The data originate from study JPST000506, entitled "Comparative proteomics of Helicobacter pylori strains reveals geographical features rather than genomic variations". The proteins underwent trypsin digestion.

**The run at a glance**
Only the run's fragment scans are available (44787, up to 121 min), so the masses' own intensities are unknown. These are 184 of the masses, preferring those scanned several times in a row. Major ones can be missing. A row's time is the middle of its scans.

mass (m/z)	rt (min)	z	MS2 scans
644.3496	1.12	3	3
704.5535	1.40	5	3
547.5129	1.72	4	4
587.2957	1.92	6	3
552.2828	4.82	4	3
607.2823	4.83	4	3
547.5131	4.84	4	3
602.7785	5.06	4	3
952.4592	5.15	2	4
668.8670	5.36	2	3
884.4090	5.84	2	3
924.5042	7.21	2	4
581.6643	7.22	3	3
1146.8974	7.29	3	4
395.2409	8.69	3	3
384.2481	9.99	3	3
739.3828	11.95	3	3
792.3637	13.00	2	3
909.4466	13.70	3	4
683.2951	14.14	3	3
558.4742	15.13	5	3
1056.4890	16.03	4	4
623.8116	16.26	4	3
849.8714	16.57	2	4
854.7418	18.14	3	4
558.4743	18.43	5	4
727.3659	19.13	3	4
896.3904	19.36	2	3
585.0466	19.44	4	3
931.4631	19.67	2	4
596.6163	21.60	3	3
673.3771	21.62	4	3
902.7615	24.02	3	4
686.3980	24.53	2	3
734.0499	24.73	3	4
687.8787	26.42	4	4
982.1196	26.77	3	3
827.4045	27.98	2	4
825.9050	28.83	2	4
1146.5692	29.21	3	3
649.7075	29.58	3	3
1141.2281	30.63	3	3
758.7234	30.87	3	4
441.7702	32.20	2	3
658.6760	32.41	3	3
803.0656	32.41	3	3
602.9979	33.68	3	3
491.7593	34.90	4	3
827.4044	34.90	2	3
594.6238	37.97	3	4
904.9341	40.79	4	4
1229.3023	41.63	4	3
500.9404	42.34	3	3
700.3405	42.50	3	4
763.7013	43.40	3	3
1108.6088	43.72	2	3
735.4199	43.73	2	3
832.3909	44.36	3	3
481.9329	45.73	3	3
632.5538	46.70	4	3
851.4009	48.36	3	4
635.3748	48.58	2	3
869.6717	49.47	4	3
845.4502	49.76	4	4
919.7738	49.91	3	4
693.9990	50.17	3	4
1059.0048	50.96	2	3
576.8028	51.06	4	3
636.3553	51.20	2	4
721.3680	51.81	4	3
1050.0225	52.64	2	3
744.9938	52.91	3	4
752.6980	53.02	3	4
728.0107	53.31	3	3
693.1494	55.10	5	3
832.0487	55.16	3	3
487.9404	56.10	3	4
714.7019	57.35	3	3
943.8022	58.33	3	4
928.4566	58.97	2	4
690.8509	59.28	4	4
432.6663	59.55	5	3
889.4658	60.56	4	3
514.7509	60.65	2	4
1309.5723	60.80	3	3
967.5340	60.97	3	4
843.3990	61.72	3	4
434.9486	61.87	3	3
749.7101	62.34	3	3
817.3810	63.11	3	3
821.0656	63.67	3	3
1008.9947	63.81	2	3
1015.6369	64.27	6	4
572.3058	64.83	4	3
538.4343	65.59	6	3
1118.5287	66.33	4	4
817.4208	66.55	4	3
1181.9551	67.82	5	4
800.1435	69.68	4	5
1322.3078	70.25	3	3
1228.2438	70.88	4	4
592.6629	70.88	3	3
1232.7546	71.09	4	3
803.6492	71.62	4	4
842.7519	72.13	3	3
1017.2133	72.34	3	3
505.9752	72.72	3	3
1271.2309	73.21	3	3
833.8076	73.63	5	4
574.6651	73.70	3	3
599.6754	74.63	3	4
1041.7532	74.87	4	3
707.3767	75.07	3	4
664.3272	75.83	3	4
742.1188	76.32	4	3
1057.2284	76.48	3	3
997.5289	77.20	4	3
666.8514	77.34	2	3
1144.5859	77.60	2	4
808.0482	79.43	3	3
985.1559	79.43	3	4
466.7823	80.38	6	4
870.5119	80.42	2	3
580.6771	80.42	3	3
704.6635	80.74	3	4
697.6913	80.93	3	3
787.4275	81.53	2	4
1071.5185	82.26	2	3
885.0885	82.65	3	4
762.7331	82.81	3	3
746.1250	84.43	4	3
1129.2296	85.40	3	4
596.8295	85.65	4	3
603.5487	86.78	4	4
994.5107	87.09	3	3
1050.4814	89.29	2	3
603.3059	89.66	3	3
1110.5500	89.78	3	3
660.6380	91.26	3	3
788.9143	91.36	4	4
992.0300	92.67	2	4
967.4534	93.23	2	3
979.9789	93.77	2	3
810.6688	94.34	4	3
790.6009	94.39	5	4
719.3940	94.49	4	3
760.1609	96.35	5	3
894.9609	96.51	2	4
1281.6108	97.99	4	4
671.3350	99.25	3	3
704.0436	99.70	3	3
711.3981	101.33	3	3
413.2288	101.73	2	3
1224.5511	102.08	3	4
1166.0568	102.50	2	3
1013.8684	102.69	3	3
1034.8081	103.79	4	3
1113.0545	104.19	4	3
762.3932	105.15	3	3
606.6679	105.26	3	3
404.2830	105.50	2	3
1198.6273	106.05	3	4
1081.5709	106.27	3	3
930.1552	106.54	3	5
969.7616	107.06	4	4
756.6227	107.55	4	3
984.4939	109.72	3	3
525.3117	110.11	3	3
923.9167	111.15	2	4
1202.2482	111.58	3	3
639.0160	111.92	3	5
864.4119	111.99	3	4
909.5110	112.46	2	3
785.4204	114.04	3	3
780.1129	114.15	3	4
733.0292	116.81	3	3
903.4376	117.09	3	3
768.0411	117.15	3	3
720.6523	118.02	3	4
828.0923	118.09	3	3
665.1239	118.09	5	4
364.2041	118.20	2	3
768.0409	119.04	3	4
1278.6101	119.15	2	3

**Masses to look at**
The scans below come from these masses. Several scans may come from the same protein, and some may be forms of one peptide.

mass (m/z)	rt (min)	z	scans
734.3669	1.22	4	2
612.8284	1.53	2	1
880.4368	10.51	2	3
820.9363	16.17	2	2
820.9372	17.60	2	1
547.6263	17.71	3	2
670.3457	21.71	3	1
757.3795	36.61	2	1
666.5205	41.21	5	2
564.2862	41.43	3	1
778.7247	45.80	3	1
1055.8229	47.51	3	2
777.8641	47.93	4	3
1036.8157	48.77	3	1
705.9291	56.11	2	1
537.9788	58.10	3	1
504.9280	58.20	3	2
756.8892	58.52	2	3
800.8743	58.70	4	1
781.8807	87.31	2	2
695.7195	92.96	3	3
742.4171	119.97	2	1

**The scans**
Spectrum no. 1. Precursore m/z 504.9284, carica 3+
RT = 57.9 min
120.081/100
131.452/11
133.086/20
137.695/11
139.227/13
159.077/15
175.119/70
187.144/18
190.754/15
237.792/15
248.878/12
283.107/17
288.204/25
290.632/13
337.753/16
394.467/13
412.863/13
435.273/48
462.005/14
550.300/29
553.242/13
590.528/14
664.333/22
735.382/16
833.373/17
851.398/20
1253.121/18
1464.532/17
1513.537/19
Top hit: LSFTTIDANDFLR [confident]
Assignments:
120.081  imm(F)
175.119  y1
435.273  y3
550.300  b5
288.204  y2
664.333  y5
833.373  y7-17
735.382  y6

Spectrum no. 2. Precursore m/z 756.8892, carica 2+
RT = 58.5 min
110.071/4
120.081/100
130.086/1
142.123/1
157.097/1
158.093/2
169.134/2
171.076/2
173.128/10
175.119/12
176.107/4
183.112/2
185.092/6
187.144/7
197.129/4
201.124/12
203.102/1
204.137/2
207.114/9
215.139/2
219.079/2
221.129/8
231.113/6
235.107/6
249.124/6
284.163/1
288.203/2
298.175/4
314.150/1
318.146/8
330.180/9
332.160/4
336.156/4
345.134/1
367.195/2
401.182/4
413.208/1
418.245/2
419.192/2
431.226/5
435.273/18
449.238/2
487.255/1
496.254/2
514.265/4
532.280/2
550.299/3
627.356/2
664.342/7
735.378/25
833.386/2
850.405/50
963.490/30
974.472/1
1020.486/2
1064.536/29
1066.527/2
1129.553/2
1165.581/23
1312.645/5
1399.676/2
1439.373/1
Same neutral mass as scan 1, in a different charge state. Recurring here: that scan's y1, y2, y3, y5 and y6.
Top hit: LSFTTIDANDFLR [confident]
Assignments:
120.081  imm(F)
850.405  y7
963.490  b9
1064.536  y9
735.378  y6
1165.581  y10
435.273  y3
201.124  b2
175.119  y1
173.128  a2
330.180  b3-18
207.114  internal-SF-28
318.146  internal-SFT-18
221.129  internal-FT-28
187.144  internal-TI-28
664.342  y5
185.092  internal-TT-18
231.113  internal-FT-18
235.107  internal-SF
249.124  internal-FT
1312.645  y11
431.226  b4-18
336.156  internal-SFT
197.129  internal-TI-18
215.139  internal-TI
183.112  b2-18
833.386  y7-17
158.093  y1-17
532.280  b5-18
288.203  y2
1399.676  y12
418.245  y3-17
449.238  b4
203.102  internal-TT

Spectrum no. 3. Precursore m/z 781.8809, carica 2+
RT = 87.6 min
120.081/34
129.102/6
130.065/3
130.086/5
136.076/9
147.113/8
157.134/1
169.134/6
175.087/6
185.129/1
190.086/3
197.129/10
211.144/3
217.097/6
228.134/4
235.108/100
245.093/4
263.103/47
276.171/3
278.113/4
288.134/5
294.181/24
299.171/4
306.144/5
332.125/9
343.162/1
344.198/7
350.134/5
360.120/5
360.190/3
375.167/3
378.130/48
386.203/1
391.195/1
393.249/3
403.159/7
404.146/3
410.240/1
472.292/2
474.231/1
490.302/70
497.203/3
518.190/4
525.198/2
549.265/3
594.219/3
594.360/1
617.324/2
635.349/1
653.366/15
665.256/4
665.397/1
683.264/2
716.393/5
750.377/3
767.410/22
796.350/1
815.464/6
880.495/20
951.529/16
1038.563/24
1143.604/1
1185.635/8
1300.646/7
Top hit: DFDFSAINYPVFK [confident]
Assignments:
235.108  a2
490.302  y4
378.130  b3
263.103  b2
120.081  imm(F)
294.181  y2
1038.563  y9
767.410  y6
880.495  y7
951.529  y8
653.366  y5
197.129  internal-PV
136.076  imm(Y)
147.113  y1
1185.635  y10
344.198  internal-PVF
1300.646  y11
129.102  y1-18
169.134  internal-PV-28
288.134  internal-FSA-18
306.144  internal-FSA
130.086  y1-17
350.134  a3
360.120  b3-18
278.113  internal-NY
245.093  b2-18
299.171  internal-AIN
228.134  internal-IN
665.256  b6-18
393.249  y3
750.377  y6-17
375.167  internal-NYP
276.171  y2-18
360.190  internal-YPV
594.219  b5-18
497.203  a4
525.198  b4
683.264  b6
472.292  y4-18
391.195  internal-INY
185.129  internal-AI
157.134  internal-AI-28
386.203  internal-SAIN
796.350  b7
474.231  internal-NYPV

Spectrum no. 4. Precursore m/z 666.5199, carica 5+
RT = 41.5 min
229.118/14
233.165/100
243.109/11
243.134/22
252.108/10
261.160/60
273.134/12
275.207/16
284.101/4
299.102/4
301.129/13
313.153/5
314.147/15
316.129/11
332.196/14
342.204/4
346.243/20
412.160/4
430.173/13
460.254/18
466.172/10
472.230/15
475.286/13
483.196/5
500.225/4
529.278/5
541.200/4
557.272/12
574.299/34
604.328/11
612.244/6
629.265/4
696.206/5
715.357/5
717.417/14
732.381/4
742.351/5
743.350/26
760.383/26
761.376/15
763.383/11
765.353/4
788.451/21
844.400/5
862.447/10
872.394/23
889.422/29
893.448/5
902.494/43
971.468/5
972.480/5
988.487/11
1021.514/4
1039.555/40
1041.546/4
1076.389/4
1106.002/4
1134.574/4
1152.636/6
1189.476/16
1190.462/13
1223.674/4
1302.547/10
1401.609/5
Top hit: FLAQNWEVLEC[Carbamidomethyl]DGHDYQAIHNALEEAKK [confident]
Assignments:
233.165  a2
261.160  b2
902.494  y8
1039.555  y9
574.299  b5
889.422  b7
743.350  y19^3
760.383  b6
872.394  b7-17
243.134  internal-LE
788.451  y7
346.243  y3
460.254  b4
275.207  y2
314.147  internal-AQN
761.376  b6+i
717.417  y6
229.118  internal-EV
332.196  b3
301.129  internal-NW
430.173  internal-NWE
475.286  y4
557.272  b5-17
273.134  internal-NW-28
316.129  internal-WE
243.109  internal-QN
988.487  b8
604.328  y5
252.108  internal-HN
1152.636  y10
972.480  b8-17+i
971.468  b8-17
342.204  internal-EVL
1223.674  y11
412.160  internal-NWE-18
1106.002  y19-17^2
500.225  internal-AQNW
732.381  a6

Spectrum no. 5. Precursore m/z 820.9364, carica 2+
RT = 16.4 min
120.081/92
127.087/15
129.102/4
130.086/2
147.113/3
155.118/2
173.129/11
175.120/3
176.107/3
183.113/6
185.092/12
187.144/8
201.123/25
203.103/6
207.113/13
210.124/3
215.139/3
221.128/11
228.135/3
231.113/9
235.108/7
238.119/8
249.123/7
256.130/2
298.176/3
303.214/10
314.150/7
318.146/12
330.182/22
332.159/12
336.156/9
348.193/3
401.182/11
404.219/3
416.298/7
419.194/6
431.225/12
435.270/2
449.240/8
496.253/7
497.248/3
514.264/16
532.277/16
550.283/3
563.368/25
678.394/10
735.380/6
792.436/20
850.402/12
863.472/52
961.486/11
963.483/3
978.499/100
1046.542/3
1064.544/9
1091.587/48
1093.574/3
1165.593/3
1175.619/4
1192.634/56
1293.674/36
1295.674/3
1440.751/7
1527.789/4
Against scan 2, the neutral mass is about 128.09 Da heavier. Recurring here: that scan's b2, b4 and b9. Moved by the same mass: scan 2's y1 to 303.214 (y2 here), y2 to 416.298 (y3 here), y3 to 563.368 (y4 here), y5 to 792.436 (y6 here), y6 to 863.472 (y7 here).
Top hit: LSFTTIDANDFLRK [confident]
Assignments:
978.499  y8
120.081  imm(F)
1192.634  y10
863.472  y7
1091.587  y9
1293.674  y11
201.123  b2
563.368  y4
330.182  b3-18
792.436  y6
532.277  b5-18
207.113  internal-SF-28
185.092  internal-TT-18
431.225  b4-18
318.146  internal-SFT-18
173.129  a2
221.128  internal-FT-28
303.214  y2
678.394  y5
336.156  internal-SFT
231.113  internal-FT-18
449.240  b4
187.144  internal-TI-28
235.108  internal-SF
249.123  internal-FT
1440.751  y12
416.298  y3
183.113  b2-18
203.103  internal-TT
1527.789  y13
129.102  y1-18
215.139  internal-TI
550.283  b5
348.193  b3
147.113  y1
963.483  b9
130.086  y1-17

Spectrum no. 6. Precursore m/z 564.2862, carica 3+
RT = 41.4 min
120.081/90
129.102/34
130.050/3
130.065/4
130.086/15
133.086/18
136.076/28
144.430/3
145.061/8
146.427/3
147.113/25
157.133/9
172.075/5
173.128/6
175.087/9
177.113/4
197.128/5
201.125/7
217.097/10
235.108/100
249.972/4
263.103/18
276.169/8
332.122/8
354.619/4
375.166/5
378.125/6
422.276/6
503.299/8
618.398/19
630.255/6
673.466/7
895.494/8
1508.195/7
Compared with scan 3, this peptide measures about 128.09 Da heavier. Recurring here: scan 3's b2, b3 and y1. Moved by the same mass: that scan's y2 to 422.276 (y3 here), y4 to 618.398 (y5 here), y6 to 895.494 (y7 here).
Top hit: DFDFSAINYPVFKK [probable]
Assignments:
235.108  a2
120.081  imm(F)
129.102  y1-18
136.076  imm(Y)
147.113  y1
618.398  y5
263.103  b2
130.086  y1-17
276.169  internal-FK
895.494  y7
378.125  b3
422.276  y3
197.128  internal-PV
375.166  internal-NYP

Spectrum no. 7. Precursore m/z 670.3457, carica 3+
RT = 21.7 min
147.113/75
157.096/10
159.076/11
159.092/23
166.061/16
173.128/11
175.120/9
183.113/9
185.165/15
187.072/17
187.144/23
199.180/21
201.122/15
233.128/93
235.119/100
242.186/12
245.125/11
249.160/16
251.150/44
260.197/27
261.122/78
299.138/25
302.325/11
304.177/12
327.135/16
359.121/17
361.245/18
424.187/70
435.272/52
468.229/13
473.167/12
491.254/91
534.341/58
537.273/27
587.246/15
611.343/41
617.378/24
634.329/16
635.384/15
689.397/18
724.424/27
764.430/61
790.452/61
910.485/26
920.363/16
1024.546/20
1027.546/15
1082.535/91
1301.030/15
Top hit: YPYYIIGDPHTNLAMLK [possible]; YPYYILGDPHTNLAMLK [possible]
I/L variants: identical fragment masses.
Assignments for the first candidate:
233.128  a2
1082.535  b9
261.122  b2
147.113  y1
424.187  b3
790.452  y7
260.197  y2
537.273  internal-PYYI
910.485  y8-17
1024.546  y9
689.397  y6
634.329  internal-PHTNLA
587.246  b4
242.186  y2-18

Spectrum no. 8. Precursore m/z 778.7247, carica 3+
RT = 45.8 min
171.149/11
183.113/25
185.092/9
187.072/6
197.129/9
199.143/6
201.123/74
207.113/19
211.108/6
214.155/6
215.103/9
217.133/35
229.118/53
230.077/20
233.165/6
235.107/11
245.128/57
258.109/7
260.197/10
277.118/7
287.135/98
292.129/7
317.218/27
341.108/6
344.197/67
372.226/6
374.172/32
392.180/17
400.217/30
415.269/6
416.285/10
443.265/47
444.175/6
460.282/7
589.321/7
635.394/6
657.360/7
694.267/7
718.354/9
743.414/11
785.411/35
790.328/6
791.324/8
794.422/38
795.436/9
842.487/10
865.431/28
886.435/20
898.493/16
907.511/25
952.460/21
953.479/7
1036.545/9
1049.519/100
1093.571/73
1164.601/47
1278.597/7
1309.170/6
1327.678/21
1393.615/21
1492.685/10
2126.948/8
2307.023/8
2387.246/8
Top hit: SAQIPFVVVDNDPSFEEEAIK [confident]
Assignments:
1049.519  y9
287.135  b3
344.197  internal-PFV
443.265  internal-PFVV
400.217  b4
865.431  y7
1393.615  y12
952.460  y8
743.414  b7
842.487  b8
1492.685  y13
260.197  y2
718.354  y6
1278.597  y11
460.282  y4
589.321  y5
657.360  internal-PFVVVD
953.479  y8+i
444.175  internal-VDND
372.226  a4

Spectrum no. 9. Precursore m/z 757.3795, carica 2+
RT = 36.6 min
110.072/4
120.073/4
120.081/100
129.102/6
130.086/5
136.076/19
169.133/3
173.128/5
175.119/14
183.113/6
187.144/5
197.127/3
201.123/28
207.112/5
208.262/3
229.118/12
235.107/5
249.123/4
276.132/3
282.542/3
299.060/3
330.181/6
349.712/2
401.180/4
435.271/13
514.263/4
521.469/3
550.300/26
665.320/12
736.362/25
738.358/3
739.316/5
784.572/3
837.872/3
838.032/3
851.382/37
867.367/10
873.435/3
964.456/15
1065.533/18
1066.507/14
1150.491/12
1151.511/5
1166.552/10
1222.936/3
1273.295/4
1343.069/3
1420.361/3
Against scan 2, the neutral mass is about 0.98 Da heavier. Recurring here: scan 2's b2, y1 and y3. Moved by the same mass: that scan's b9 to 964.456, y5 to 665.320, y6 to 736.362, y7 to 851.382, y9 to 1065.533.
Top hit: LSFTTIDAN[Deamidated]DFLR [confident]
Assignments:
120.081  imm(F)
851.382  y7
201.123  b2
550.300  b5
736.362  y6
1065.533  y9
964.456  b9
175.119  y1
435.271  y3
665.320  y5
229.118  internal-ID
1166.552  y10
183.113  b2-18
330.181  b3-18
207.112  internal-SF-28
173.128  a2
235.107  internal-SF
249.123  internal-FT

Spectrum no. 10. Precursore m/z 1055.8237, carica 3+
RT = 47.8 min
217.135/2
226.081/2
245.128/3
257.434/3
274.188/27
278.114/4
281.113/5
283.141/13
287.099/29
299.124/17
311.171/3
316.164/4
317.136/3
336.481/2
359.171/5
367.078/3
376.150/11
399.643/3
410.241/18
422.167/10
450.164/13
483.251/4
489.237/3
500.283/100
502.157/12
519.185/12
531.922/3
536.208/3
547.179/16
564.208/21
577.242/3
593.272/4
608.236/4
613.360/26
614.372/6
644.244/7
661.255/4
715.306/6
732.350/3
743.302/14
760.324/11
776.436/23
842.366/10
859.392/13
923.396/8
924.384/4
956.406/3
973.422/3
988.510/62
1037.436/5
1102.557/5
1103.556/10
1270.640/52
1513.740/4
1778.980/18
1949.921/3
Top hit: [Carbamidomethyl]-GGDYNPVVNPFAYNSNEPANPDYIPEVR [possible]; GGD[Carbamidomethyl]YNPVVNPFAYNSNEPANPDYIPEVR [unlikely]
The peaks do not settle the modification site.
Assignments for the first candidate:
500.283  y4
988.510  y8
1270.640  y11
287.099  b3
274.188  y2
613.360  y5
776.436  y6
564.208  b5
410.241  internal-NPVV
547.179  b5-17
743.302  b7-17
283.141  internal-PAN
859.392  b8
450.164  b4
376.150  internal-PDY
760.324  b7
842.366  b8-17
422.167  a4
644.244  b6-17
614.372  y5+i
1102.557  y9
359.171  internal-NPF
483.251  y4-17
316.164  internal-PFA
278.114  internal-YN
1513.740  y13
593.272  internal-PFAYN
661.255  b6
956.406  b9-17
536.208  a5
973.422  b9
311.171  internal-NPV
245.128  internal-PF
489.237  internal-PDYI
217.135  internal-PF-28

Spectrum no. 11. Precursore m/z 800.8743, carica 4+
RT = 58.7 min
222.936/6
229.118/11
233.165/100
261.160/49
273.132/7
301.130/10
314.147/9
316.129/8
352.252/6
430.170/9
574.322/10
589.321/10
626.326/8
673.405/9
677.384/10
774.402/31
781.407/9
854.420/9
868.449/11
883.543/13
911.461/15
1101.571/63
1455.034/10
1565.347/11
Against scan 4, the neutral mass is about 128.10 Da lighter. Recurring here: scan 4's b2. Shifted by that mass: scan 4's y6 to 589.321 (y5 here), y8 to 774.402 (y7 here), y9 to 911.461 (y8 here).
Top hit: FLAQNWEVLEC[Carbamidomethyl]DGHDYQAIHNALEEAK [possible]
Assignments:
233.165  a2
1101.571  b9
261.160  b2
774.402  y7
911.461  y8
229.118  internal-EV
589.321  y5
301.130  internal-NW
430.170  internal-NWE
314.147  internal-AQN
316.129  internal-WE
273.132  internal-NW-28

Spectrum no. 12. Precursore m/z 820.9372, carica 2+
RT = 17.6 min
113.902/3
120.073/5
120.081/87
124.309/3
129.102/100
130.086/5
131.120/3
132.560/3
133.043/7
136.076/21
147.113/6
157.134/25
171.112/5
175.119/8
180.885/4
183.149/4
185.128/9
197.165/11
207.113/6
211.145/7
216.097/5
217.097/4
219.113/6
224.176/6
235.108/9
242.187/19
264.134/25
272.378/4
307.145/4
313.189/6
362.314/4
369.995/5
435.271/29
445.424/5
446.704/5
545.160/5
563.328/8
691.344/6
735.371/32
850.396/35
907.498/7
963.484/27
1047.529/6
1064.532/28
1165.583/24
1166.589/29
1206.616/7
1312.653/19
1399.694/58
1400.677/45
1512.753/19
Relative to scan 2, the neutral mass is about 128.10 Da heavier. Shared peaks include that scan's y1, y3, y6, y7, y9, y10, y11 and y12.
Top hit: KLSFTTIDANDFLR [confident]
Assignments:
120.081  imm(F)
1399.694  y12
1400.677  y12+i
850.396  y7
735.371  y6
435.271  y3
1166.589  y10+i
1064.532  y9
963.484  y8
1165.583  y10
1312.653  y11
1512.753  y13
242.187  b2
235.108  internal-SF
175.119  y1
1206.616  b11
1047.529  y9-17
207.113  internal-SF-28
691.344  y12-18^2
224.176  b2-18
217.097  internal-SF-18

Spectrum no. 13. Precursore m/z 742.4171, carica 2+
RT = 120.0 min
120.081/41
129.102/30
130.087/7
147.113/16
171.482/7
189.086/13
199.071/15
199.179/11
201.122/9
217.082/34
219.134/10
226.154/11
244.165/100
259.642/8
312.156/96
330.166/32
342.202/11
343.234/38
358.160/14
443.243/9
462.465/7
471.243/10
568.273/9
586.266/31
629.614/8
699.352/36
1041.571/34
Top hit: DTLLDLEEVIVPK [confident]
Assignments:
244.165  y2
312.156  b3-18
343.234  y3
217.082  b2
330.166  b3
129.102  y1-18
147.113  y1
199.071  b2-18
358.160  internal-DLE
189.086  a2
226.154  y2-18
342.202  internal-LLD
471.243  internal-LDLE
443.243  internal-TLLD
130.087  y1-17

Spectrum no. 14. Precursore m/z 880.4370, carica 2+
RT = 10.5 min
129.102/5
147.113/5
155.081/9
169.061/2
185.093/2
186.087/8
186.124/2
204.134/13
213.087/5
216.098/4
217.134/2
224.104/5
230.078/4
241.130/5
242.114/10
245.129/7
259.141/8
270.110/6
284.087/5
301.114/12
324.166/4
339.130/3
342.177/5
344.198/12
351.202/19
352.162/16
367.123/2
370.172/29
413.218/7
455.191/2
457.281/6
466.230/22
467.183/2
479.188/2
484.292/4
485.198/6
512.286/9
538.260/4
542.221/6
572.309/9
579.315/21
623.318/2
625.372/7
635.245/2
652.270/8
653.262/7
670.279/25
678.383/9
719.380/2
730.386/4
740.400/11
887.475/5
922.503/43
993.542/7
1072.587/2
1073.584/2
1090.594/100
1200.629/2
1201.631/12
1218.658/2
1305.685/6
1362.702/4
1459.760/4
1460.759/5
Top hit: ANDPGSQPAPFVIDFGK [confident]
Assignments:
1090.594  y10
922.503  y8
370.172  internal-PGSQ
670.279  b7
466.230  y4
579.315  y5
351.202  y3
204.134  y2
301.114  b3
1201.631  y11-17
344.198  internal-PFV
242.114  internal-PGS
155.081  internal-PG
512.286  internal-PAPFV
572.309  internal-PFVID
678.383  y6
652.270  b7-18
186.087  b2
625.372  internal-PAPFVI
413.218  internal-PAPF
245.129  internal-PF
993.542  y9
1305.685  y12
542.221  b6
270.110  internal-DPG
457.281  internal-PFVI
129.102  y1-18
224.104  internal-PGS-18
213.087  internal-DP
1460.759  y14+i
284.087  b3-17
147.113  y1
216.098  internal-SQ
1362.702  y13
1459.760  y14
538.260  internal-PGSQPA
230.078  internal-ND
730.386  y14^2
185.093  internal-DP-28
1218.658  y11
217.134  internal-PF-28
186.124  y2-18
1073.584  y10-18+i
719.380  internal-PFVIDF
169.061  b2-17
455.191  b5
1072.587  y10-18

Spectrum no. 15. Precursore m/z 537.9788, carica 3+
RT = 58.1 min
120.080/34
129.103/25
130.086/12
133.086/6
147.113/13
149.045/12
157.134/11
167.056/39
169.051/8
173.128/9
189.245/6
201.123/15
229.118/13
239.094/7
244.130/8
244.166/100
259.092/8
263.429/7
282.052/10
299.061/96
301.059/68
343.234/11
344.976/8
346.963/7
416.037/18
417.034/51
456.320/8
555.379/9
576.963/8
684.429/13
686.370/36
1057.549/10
Against scan 13, this peptide measures about 128.09 Da heavier. Shared peaks include scan 13's y1, y2 and y3.
Top hit: KDTLLDLEEVIVPK [confident]
Assignments:
244.166  y2
686.370  b6
129.103  y1-18
147.113  y1
684.429  y6
130.086  y1-17
343.234  y3
1057.549  b9
555.379  y5
456.320  y4
244.130  b2

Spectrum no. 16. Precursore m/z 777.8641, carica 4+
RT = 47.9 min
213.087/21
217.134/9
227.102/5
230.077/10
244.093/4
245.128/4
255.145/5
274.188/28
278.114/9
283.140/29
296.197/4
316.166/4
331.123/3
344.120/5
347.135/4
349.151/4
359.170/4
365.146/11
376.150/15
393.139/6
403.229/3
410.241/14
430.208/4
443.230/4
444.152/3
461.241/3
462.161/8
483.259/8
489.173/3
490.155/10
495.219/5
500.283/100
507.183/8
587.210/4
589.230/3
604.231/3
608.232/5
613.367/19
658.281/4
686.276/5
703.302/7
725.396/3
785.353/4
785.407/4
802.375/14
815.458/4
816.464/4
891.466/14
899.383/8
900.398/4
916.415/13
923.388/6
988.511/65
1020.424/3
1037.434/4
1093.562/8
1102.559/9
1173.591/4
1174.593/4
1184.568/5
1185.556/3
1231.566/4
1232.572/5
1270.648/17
Top hit: GGDYNPVVNPFAYNSNEPANPDYIPEVR [confident]
Assignments:
500.283  y4
988.511  y8
283.140  internal-PAN
274.188  y2
213.087  internal-PD
613.367  y5
1270.648  y11
376.150  internal-PDY
891.466  y7
410.241  internal-NPVV
802.375  b8
916.415  b9
365.146  a4
230.077  b3
490.155  b5-17
278.114  internal-YN
217.134  internal-PF-28
1102.559  y9
899.383  b9-17
483.259  y4-17
507.183  b5
703.302  b7
393.139  b4
686.276  b7-17
1232.572  b12+i
495.219  internal-PANPD
227.102  internal-EP
316.166  internal-PFA
296.197  internal-PVV
244.093  internal-NE
430.208  internal-NPFA
1231.566  b12
245.128  internal-PF
785.353  b8-17
1174.593  y10+i
359.170  internal-NPF
587.210  b6-17
900.398  b9-17+i
349.151  internal-AYN
658.281  internal-PANPDY
1173.591  y10
403.229  y3
331.123  internal-SNE
604.231  b6
489.173  b5-18

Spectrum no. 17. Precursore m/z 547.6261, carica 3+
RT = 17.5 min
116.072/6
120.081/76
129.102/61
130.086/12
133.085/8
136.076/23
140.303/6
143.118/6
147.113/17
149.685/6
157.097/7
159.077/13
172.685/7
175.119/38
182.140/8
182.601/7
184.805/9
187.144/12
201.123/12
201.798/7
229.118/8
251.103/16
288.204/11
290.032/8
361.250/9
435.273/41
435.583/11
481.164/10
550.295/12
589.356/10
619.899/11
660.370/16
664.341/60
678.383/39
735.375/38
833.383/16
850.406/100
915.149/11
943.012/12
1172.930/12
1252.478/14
Same neutral mass as scan 12, in a different charge state and at about the same time. Recurring here: scan 12's y1, y3, y6 and y7.
Top hit: KLSFTTIDANDFLR [confident]
Assignments:
850.406  y7
120.081  imm(F)
664.341  y5
435.273  y3
678.383  b6
735.375  y6
175.119  y1
833.383  y7-17
660.370  b6-18
201.123  internal-LS
550.295  y4
288.204  y2
229.118  internal-ID

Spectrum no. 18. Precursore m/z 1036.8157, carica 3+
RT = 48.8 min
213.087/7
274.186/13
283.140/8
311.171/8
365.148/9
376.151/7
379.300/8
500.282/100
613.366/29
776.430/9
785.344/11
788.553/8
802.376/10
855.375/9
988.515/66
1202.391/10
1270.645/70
The same neutral mass as scan 16, in a different charge state. The peaks in common include that scan's b8, y2, y4, y5, y8 and y11.
Top hit: GGDYNPVVNPFAYNSNEPANPDYIPEVR [probable]
Assignments:
500.282  y4
1270.645  y11
988.515  y8
613.366  y5
274.186  y2
785.344  b8-17
802.376  b8
365.148  internal-YNS
776.430  y6
311.171  internal-NPV
283.140  internal-PAN
213.087  internal-PD
376.151  internal-PDY

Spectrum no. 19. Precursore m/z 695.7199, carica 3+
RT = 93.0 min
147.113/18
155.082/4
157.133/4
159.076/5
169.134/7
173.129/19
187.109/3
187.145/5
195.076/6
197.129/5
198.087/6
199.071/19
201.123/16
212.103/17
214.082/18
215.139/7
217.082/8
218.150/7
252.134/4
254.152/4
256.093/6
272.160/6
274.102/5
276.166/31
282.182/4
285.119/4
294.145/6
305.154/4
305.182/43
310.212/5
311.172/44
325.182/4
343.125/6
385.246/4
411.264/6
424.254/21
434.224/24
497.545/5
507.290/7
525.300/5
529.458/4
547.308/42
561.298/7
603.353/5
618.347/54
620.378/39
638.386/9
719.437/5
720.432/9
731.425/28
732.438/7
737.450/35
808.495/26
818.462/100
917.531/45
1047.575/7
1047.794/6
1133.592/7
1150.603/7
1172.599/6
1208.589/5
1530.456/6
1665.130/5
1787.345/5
Top hit: NPVITLVASGSEVSLALESAK [confident]
Assignments:
818.462  y8
618.347  y6
917.531  y9
311.172  b3
305.182  y3
547.308  y5
620.378  b6-18
737.450  b7
731.425  y7
808.495  b8
434.224  y4
424.254  b4
199.071  internal-SE-18
147.113  y1
212.103  b2
201.123  y2-17
638.386  b6
720.432  b7-17
217.082  internal-SE
507.290  b5-18
1150.603  b12-18
215.139  internal-IT
218.150  y2
732.438  y7+i
1133.592  y11
169.134  internal-PV-28
294.145  b3-17
272.160  internal-SLA
1172.599  y12-18
256.093  internal-GSE-18
195.076  b2-17
411.264  internal-PVIT
159.076  internal-AS
525.300  b5
197.129  internal-PV
719.437  b7-18
310.212  internal-PVI
274.102  internal-GSE
187.145  internal-IT-28
385.246  internal-TLVA
254.152  internal-SLA-18
187.109  internal-VS

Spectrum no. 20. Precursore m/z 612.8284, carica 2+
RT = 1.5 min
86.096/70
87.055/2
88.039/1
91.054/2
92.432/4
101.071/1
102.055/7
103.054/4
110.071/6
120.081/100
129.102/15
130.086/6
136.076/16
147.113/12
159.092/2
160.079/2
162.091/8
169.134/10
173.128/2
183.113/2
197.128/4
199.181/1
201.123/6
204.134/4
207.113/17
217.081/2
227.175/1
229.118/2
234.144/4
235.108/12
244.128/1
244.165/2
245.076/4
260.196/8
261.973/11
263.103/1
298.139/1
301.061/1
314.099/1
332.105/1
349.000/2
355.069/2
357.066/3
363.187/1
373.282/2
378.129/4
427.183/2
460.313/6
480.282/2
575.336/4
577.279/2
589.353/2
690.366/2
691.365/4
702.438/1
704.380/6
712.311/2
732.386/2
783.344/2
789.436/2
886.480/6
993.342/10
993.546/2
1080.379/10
Top hit: [Gln->pyro-Glu]-QNLPVLDEVSK [confident]
Assignments:
86.096  imm(L/I)
129.102  y1-18
147.113  y1
102.055  imm(E)
130.086  y1-17
886.480  y8
234.144  y2
690.366  y6
577.279  y5
87.055  imm(N)
789.436  y7
88.039  imm(D)
101.071  imm(Q)

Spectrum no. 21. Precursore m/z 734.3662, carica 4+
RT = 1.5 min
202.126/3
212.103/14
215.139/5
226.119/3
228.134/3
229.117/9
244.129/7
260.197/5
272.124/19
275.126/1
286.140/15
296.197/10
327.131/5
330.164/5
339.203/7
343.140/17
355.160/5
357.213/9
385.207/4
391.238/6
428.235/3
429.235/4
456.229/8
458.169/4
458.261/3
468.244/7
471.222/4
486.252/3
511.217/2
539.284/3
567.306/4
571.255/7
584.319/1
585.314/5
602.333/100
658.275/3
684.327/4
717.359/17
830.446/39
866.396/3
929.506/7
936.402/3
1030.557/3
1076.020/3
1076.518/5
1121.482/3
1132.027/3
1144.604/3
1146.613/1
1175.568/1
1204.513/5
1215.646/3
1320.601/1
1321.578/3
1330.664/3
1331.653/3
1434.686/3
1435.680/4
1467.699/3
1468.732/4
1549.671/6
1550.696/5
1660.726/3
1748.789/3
Top hit: VTIDGVAQN[Deamidated]GNIFHHDANTVIDPNMIK [likely]; VTIDGVAQNGN[Deamidated]IFHHDANTVIDPNMIK [unlikely]
The peaks do not settle the modification site.
Assignments for the first candidate:
602.333  y5
830.446  y7
272.124  internal-DGV
717.359  y6
343.140  internal-PNM
286.140  internal-IDG
212.103  internal-PN
296.197  b3-18
229.117  internal-ID
456.229  internal-PNMI
468.244  b5-18
929.506  y8
391.238  y3
215.139  internal-TI
260.197  y2
1076.518  y19^2+i
327.131  internal-DPN
330.164  internal-TID
429.235  b4
385.207  internal-IDGV
567.306  b6-18
684.327  y25^4
458.169  internal-DPNM
1030.557  y9
1331.653  b13+i
486.252  b5
1330.664  b13
1215.646  y11
1144.604  y10
458.261  a5
228.134  internal-NI
1076.020  y19^2
1175.568  y21^2
275.126  internal-HH

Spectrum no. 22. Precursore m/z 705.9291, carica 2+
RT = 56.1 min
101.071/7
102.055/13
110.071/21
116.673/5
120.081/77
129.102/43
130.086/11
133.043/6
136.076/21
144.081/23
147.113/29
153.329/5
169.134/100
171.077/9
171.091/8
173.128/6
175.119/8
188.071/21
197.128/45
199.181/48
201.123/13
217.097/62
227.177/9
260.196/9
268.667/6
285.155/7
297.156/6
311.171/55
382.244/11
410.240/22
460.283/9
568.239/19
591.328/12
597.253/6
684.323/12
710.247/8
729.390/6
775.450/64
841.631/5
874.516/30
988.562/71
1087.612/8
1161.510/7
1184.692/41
Top hit: ILPVNVALMVSVR [confident]
Assignments:
988.562  y9
775.450  y7
311.171  internal-PVN
199.181  a2
1184.692  y11
874.516  y8
410.240  internal-PVNV
591.328  y5
227.177  b2
460.283  y4
175.119  y1
285.155  internal-NVA

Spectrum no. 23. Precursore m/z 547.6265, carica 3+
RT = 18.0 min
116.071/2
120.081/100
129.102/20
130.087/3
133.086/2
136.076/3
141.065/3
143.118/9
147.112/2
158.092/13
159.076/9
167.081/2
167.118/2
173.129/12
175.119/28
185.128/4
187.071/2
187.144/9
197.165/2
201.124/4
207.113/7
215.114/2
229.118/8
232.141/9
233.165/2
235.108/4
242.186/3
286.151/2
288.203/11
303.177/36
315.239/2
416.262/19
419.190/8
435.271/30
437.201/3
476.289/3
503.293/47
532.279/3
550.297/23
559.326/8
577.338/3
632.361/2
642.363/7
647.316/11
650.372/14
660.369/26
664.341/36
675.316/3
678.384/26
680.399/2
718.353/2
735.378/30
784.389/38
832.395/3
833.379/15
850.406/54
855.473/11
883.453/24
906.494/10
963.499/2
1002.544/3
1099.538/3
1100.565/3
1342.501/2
Same precursor as scan 17. Recurring here: scan 17's b6, y1, y2, y3, y4, y5, y6 and y7.
Top hit: KLSFTTIDANDFLR [confident]
Assignments:
120.081  imm(F)
850.406  y7
664.341  y5
435.271  y3
735.378  y6
175.119  y1
660.369  b6-18
678.384  b6
550.297  y4
833.379  y7-17
158.092  y1-17
173.129  internal-LS-28
647.316  y5-17
288.203  y2
906.494  b8
159.076  internal-DA-28
559.326  b5-18
229.118  internal-ID
207.113  internal-SF-28
235.108  internal-SF
201.124  internal-LS
577.338  b5
476.289  b4
242.186  b2
832.395  y7-18
437.201  internal-SFTT
963.499  y8
187.071  internal-DA
718.353  y6-17

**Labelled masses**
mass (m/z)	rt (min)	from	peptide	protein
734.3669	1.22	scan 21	VTIDGVAQN[Deamidated]GNIFHHDANTVIDPNMIK (site uncertain)	Heme transporter BhuA (A0AAD1DAA1)
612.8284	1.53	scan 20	[Gln->pyro-Glu]-QNLPVLDEVSK	tkt
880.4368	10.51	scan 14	ANDPGSQPAPFVIDFGK	Heme transporter BhuA (A0AAD1DAA1)
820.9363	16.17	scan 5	LSFTTIDANDFLRK	Heme transporter BhuA (A0AAD1DAA1)
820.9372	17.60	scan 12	KLSFTTIDANDFLR	Heme transporter BhuA (A0AAD1DAA1)
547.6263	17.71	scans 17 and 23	KLSFTTIDANDFLR	Heme transporter BhuA (A0AAD1DAA1)
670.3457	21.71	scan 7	YPYYIIGDPHTNLAMLK (I or L uncertain)	Potassium channel protein (A0A518YEL9)
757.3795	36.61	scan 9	LSFTTIDAN[Deamidated]DFLR	Heme transporter BhuA (A0AAD1DAA1)
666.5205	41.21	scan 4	FLAQNWEVLEC[Carbamidomethyl]DGHDYQAIHNALEEAKK	tkt
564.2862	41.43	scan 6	DFDFSAINYPVFKK	tkt
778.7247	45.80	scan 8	SAQIPFVVVDNDPSFEEEAIK	Potassium channel protein (A0A518YEL9)
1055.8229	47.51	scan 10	[Carbamidomethyl]-GGDYNPVVNPFAYNSNEPANPDYIPEVR (uncertain)	a variant or close relative of Heme transporter BhuA (A0AAD1DAA1), if the peptide is right
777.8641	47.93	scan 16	GGDYNPVVNPFAYNSNEPANPDYIPEVR	a variant or close relative of Heme transporter BhuA (A0AAD1DAA1)
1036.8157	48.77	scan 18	GGDYNPVVNPFAYNSNEPANPDYIPEVR	a variant or close relative of Heme transporter BhuA (A0AAD1DAA1)
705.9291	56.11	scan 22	ILPVNVALMVSVR	Potassium channel protein (A0A518YEL9)
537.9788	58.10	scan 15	KDTLLDLEEVIVPK	Potassium channel protein (A0A518YEL9)
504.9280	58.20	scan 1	LSFTTIDANDFLR	Heme transporter BhuA (A0AAD1DAA1)
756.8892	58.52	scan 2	LSFTTIDANDFLR	Heme transporter BhuA (A0AAD1DAA1)
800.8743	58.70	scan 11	FLAQNWEVLEC[Carbamidomethyl]DGHDYQAIHNALEEAK (uncertain)	tkt, if the peptide is right
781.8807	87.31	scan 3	DFDFSAINYPVFK	tkt
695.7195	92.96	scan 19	NPVITLVASGSEVSLALESAK	a variant or close relative of tkt
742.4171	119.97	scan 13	DTLLDLEEVIVPK	Potassium channel protein (A0A518YEL9)

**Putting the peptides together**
- Scans 1, 2, 5, 9, 12, 14, 16, 17, 18, 21 and 23: 6 peptides of Heme transporter BhuA (bhuA_1, A0AAD1DAA1) or of its close relatives. Scan 10 may belong here too.
- Scans 3, 4, 6, 19 and 20: 5 peptides of Transketolase (tkt, A0ABD7CB53) or of its close relatives. Scan 11 may belong here too.
- Scans 7, 8, 13, 15 and 22: 5 peptides of Potassium channel protein (CV728_02885, A0A518YEL9). These scans cover residues 156-176, 179-195, 210-222 and 287-300 of its 378 residues.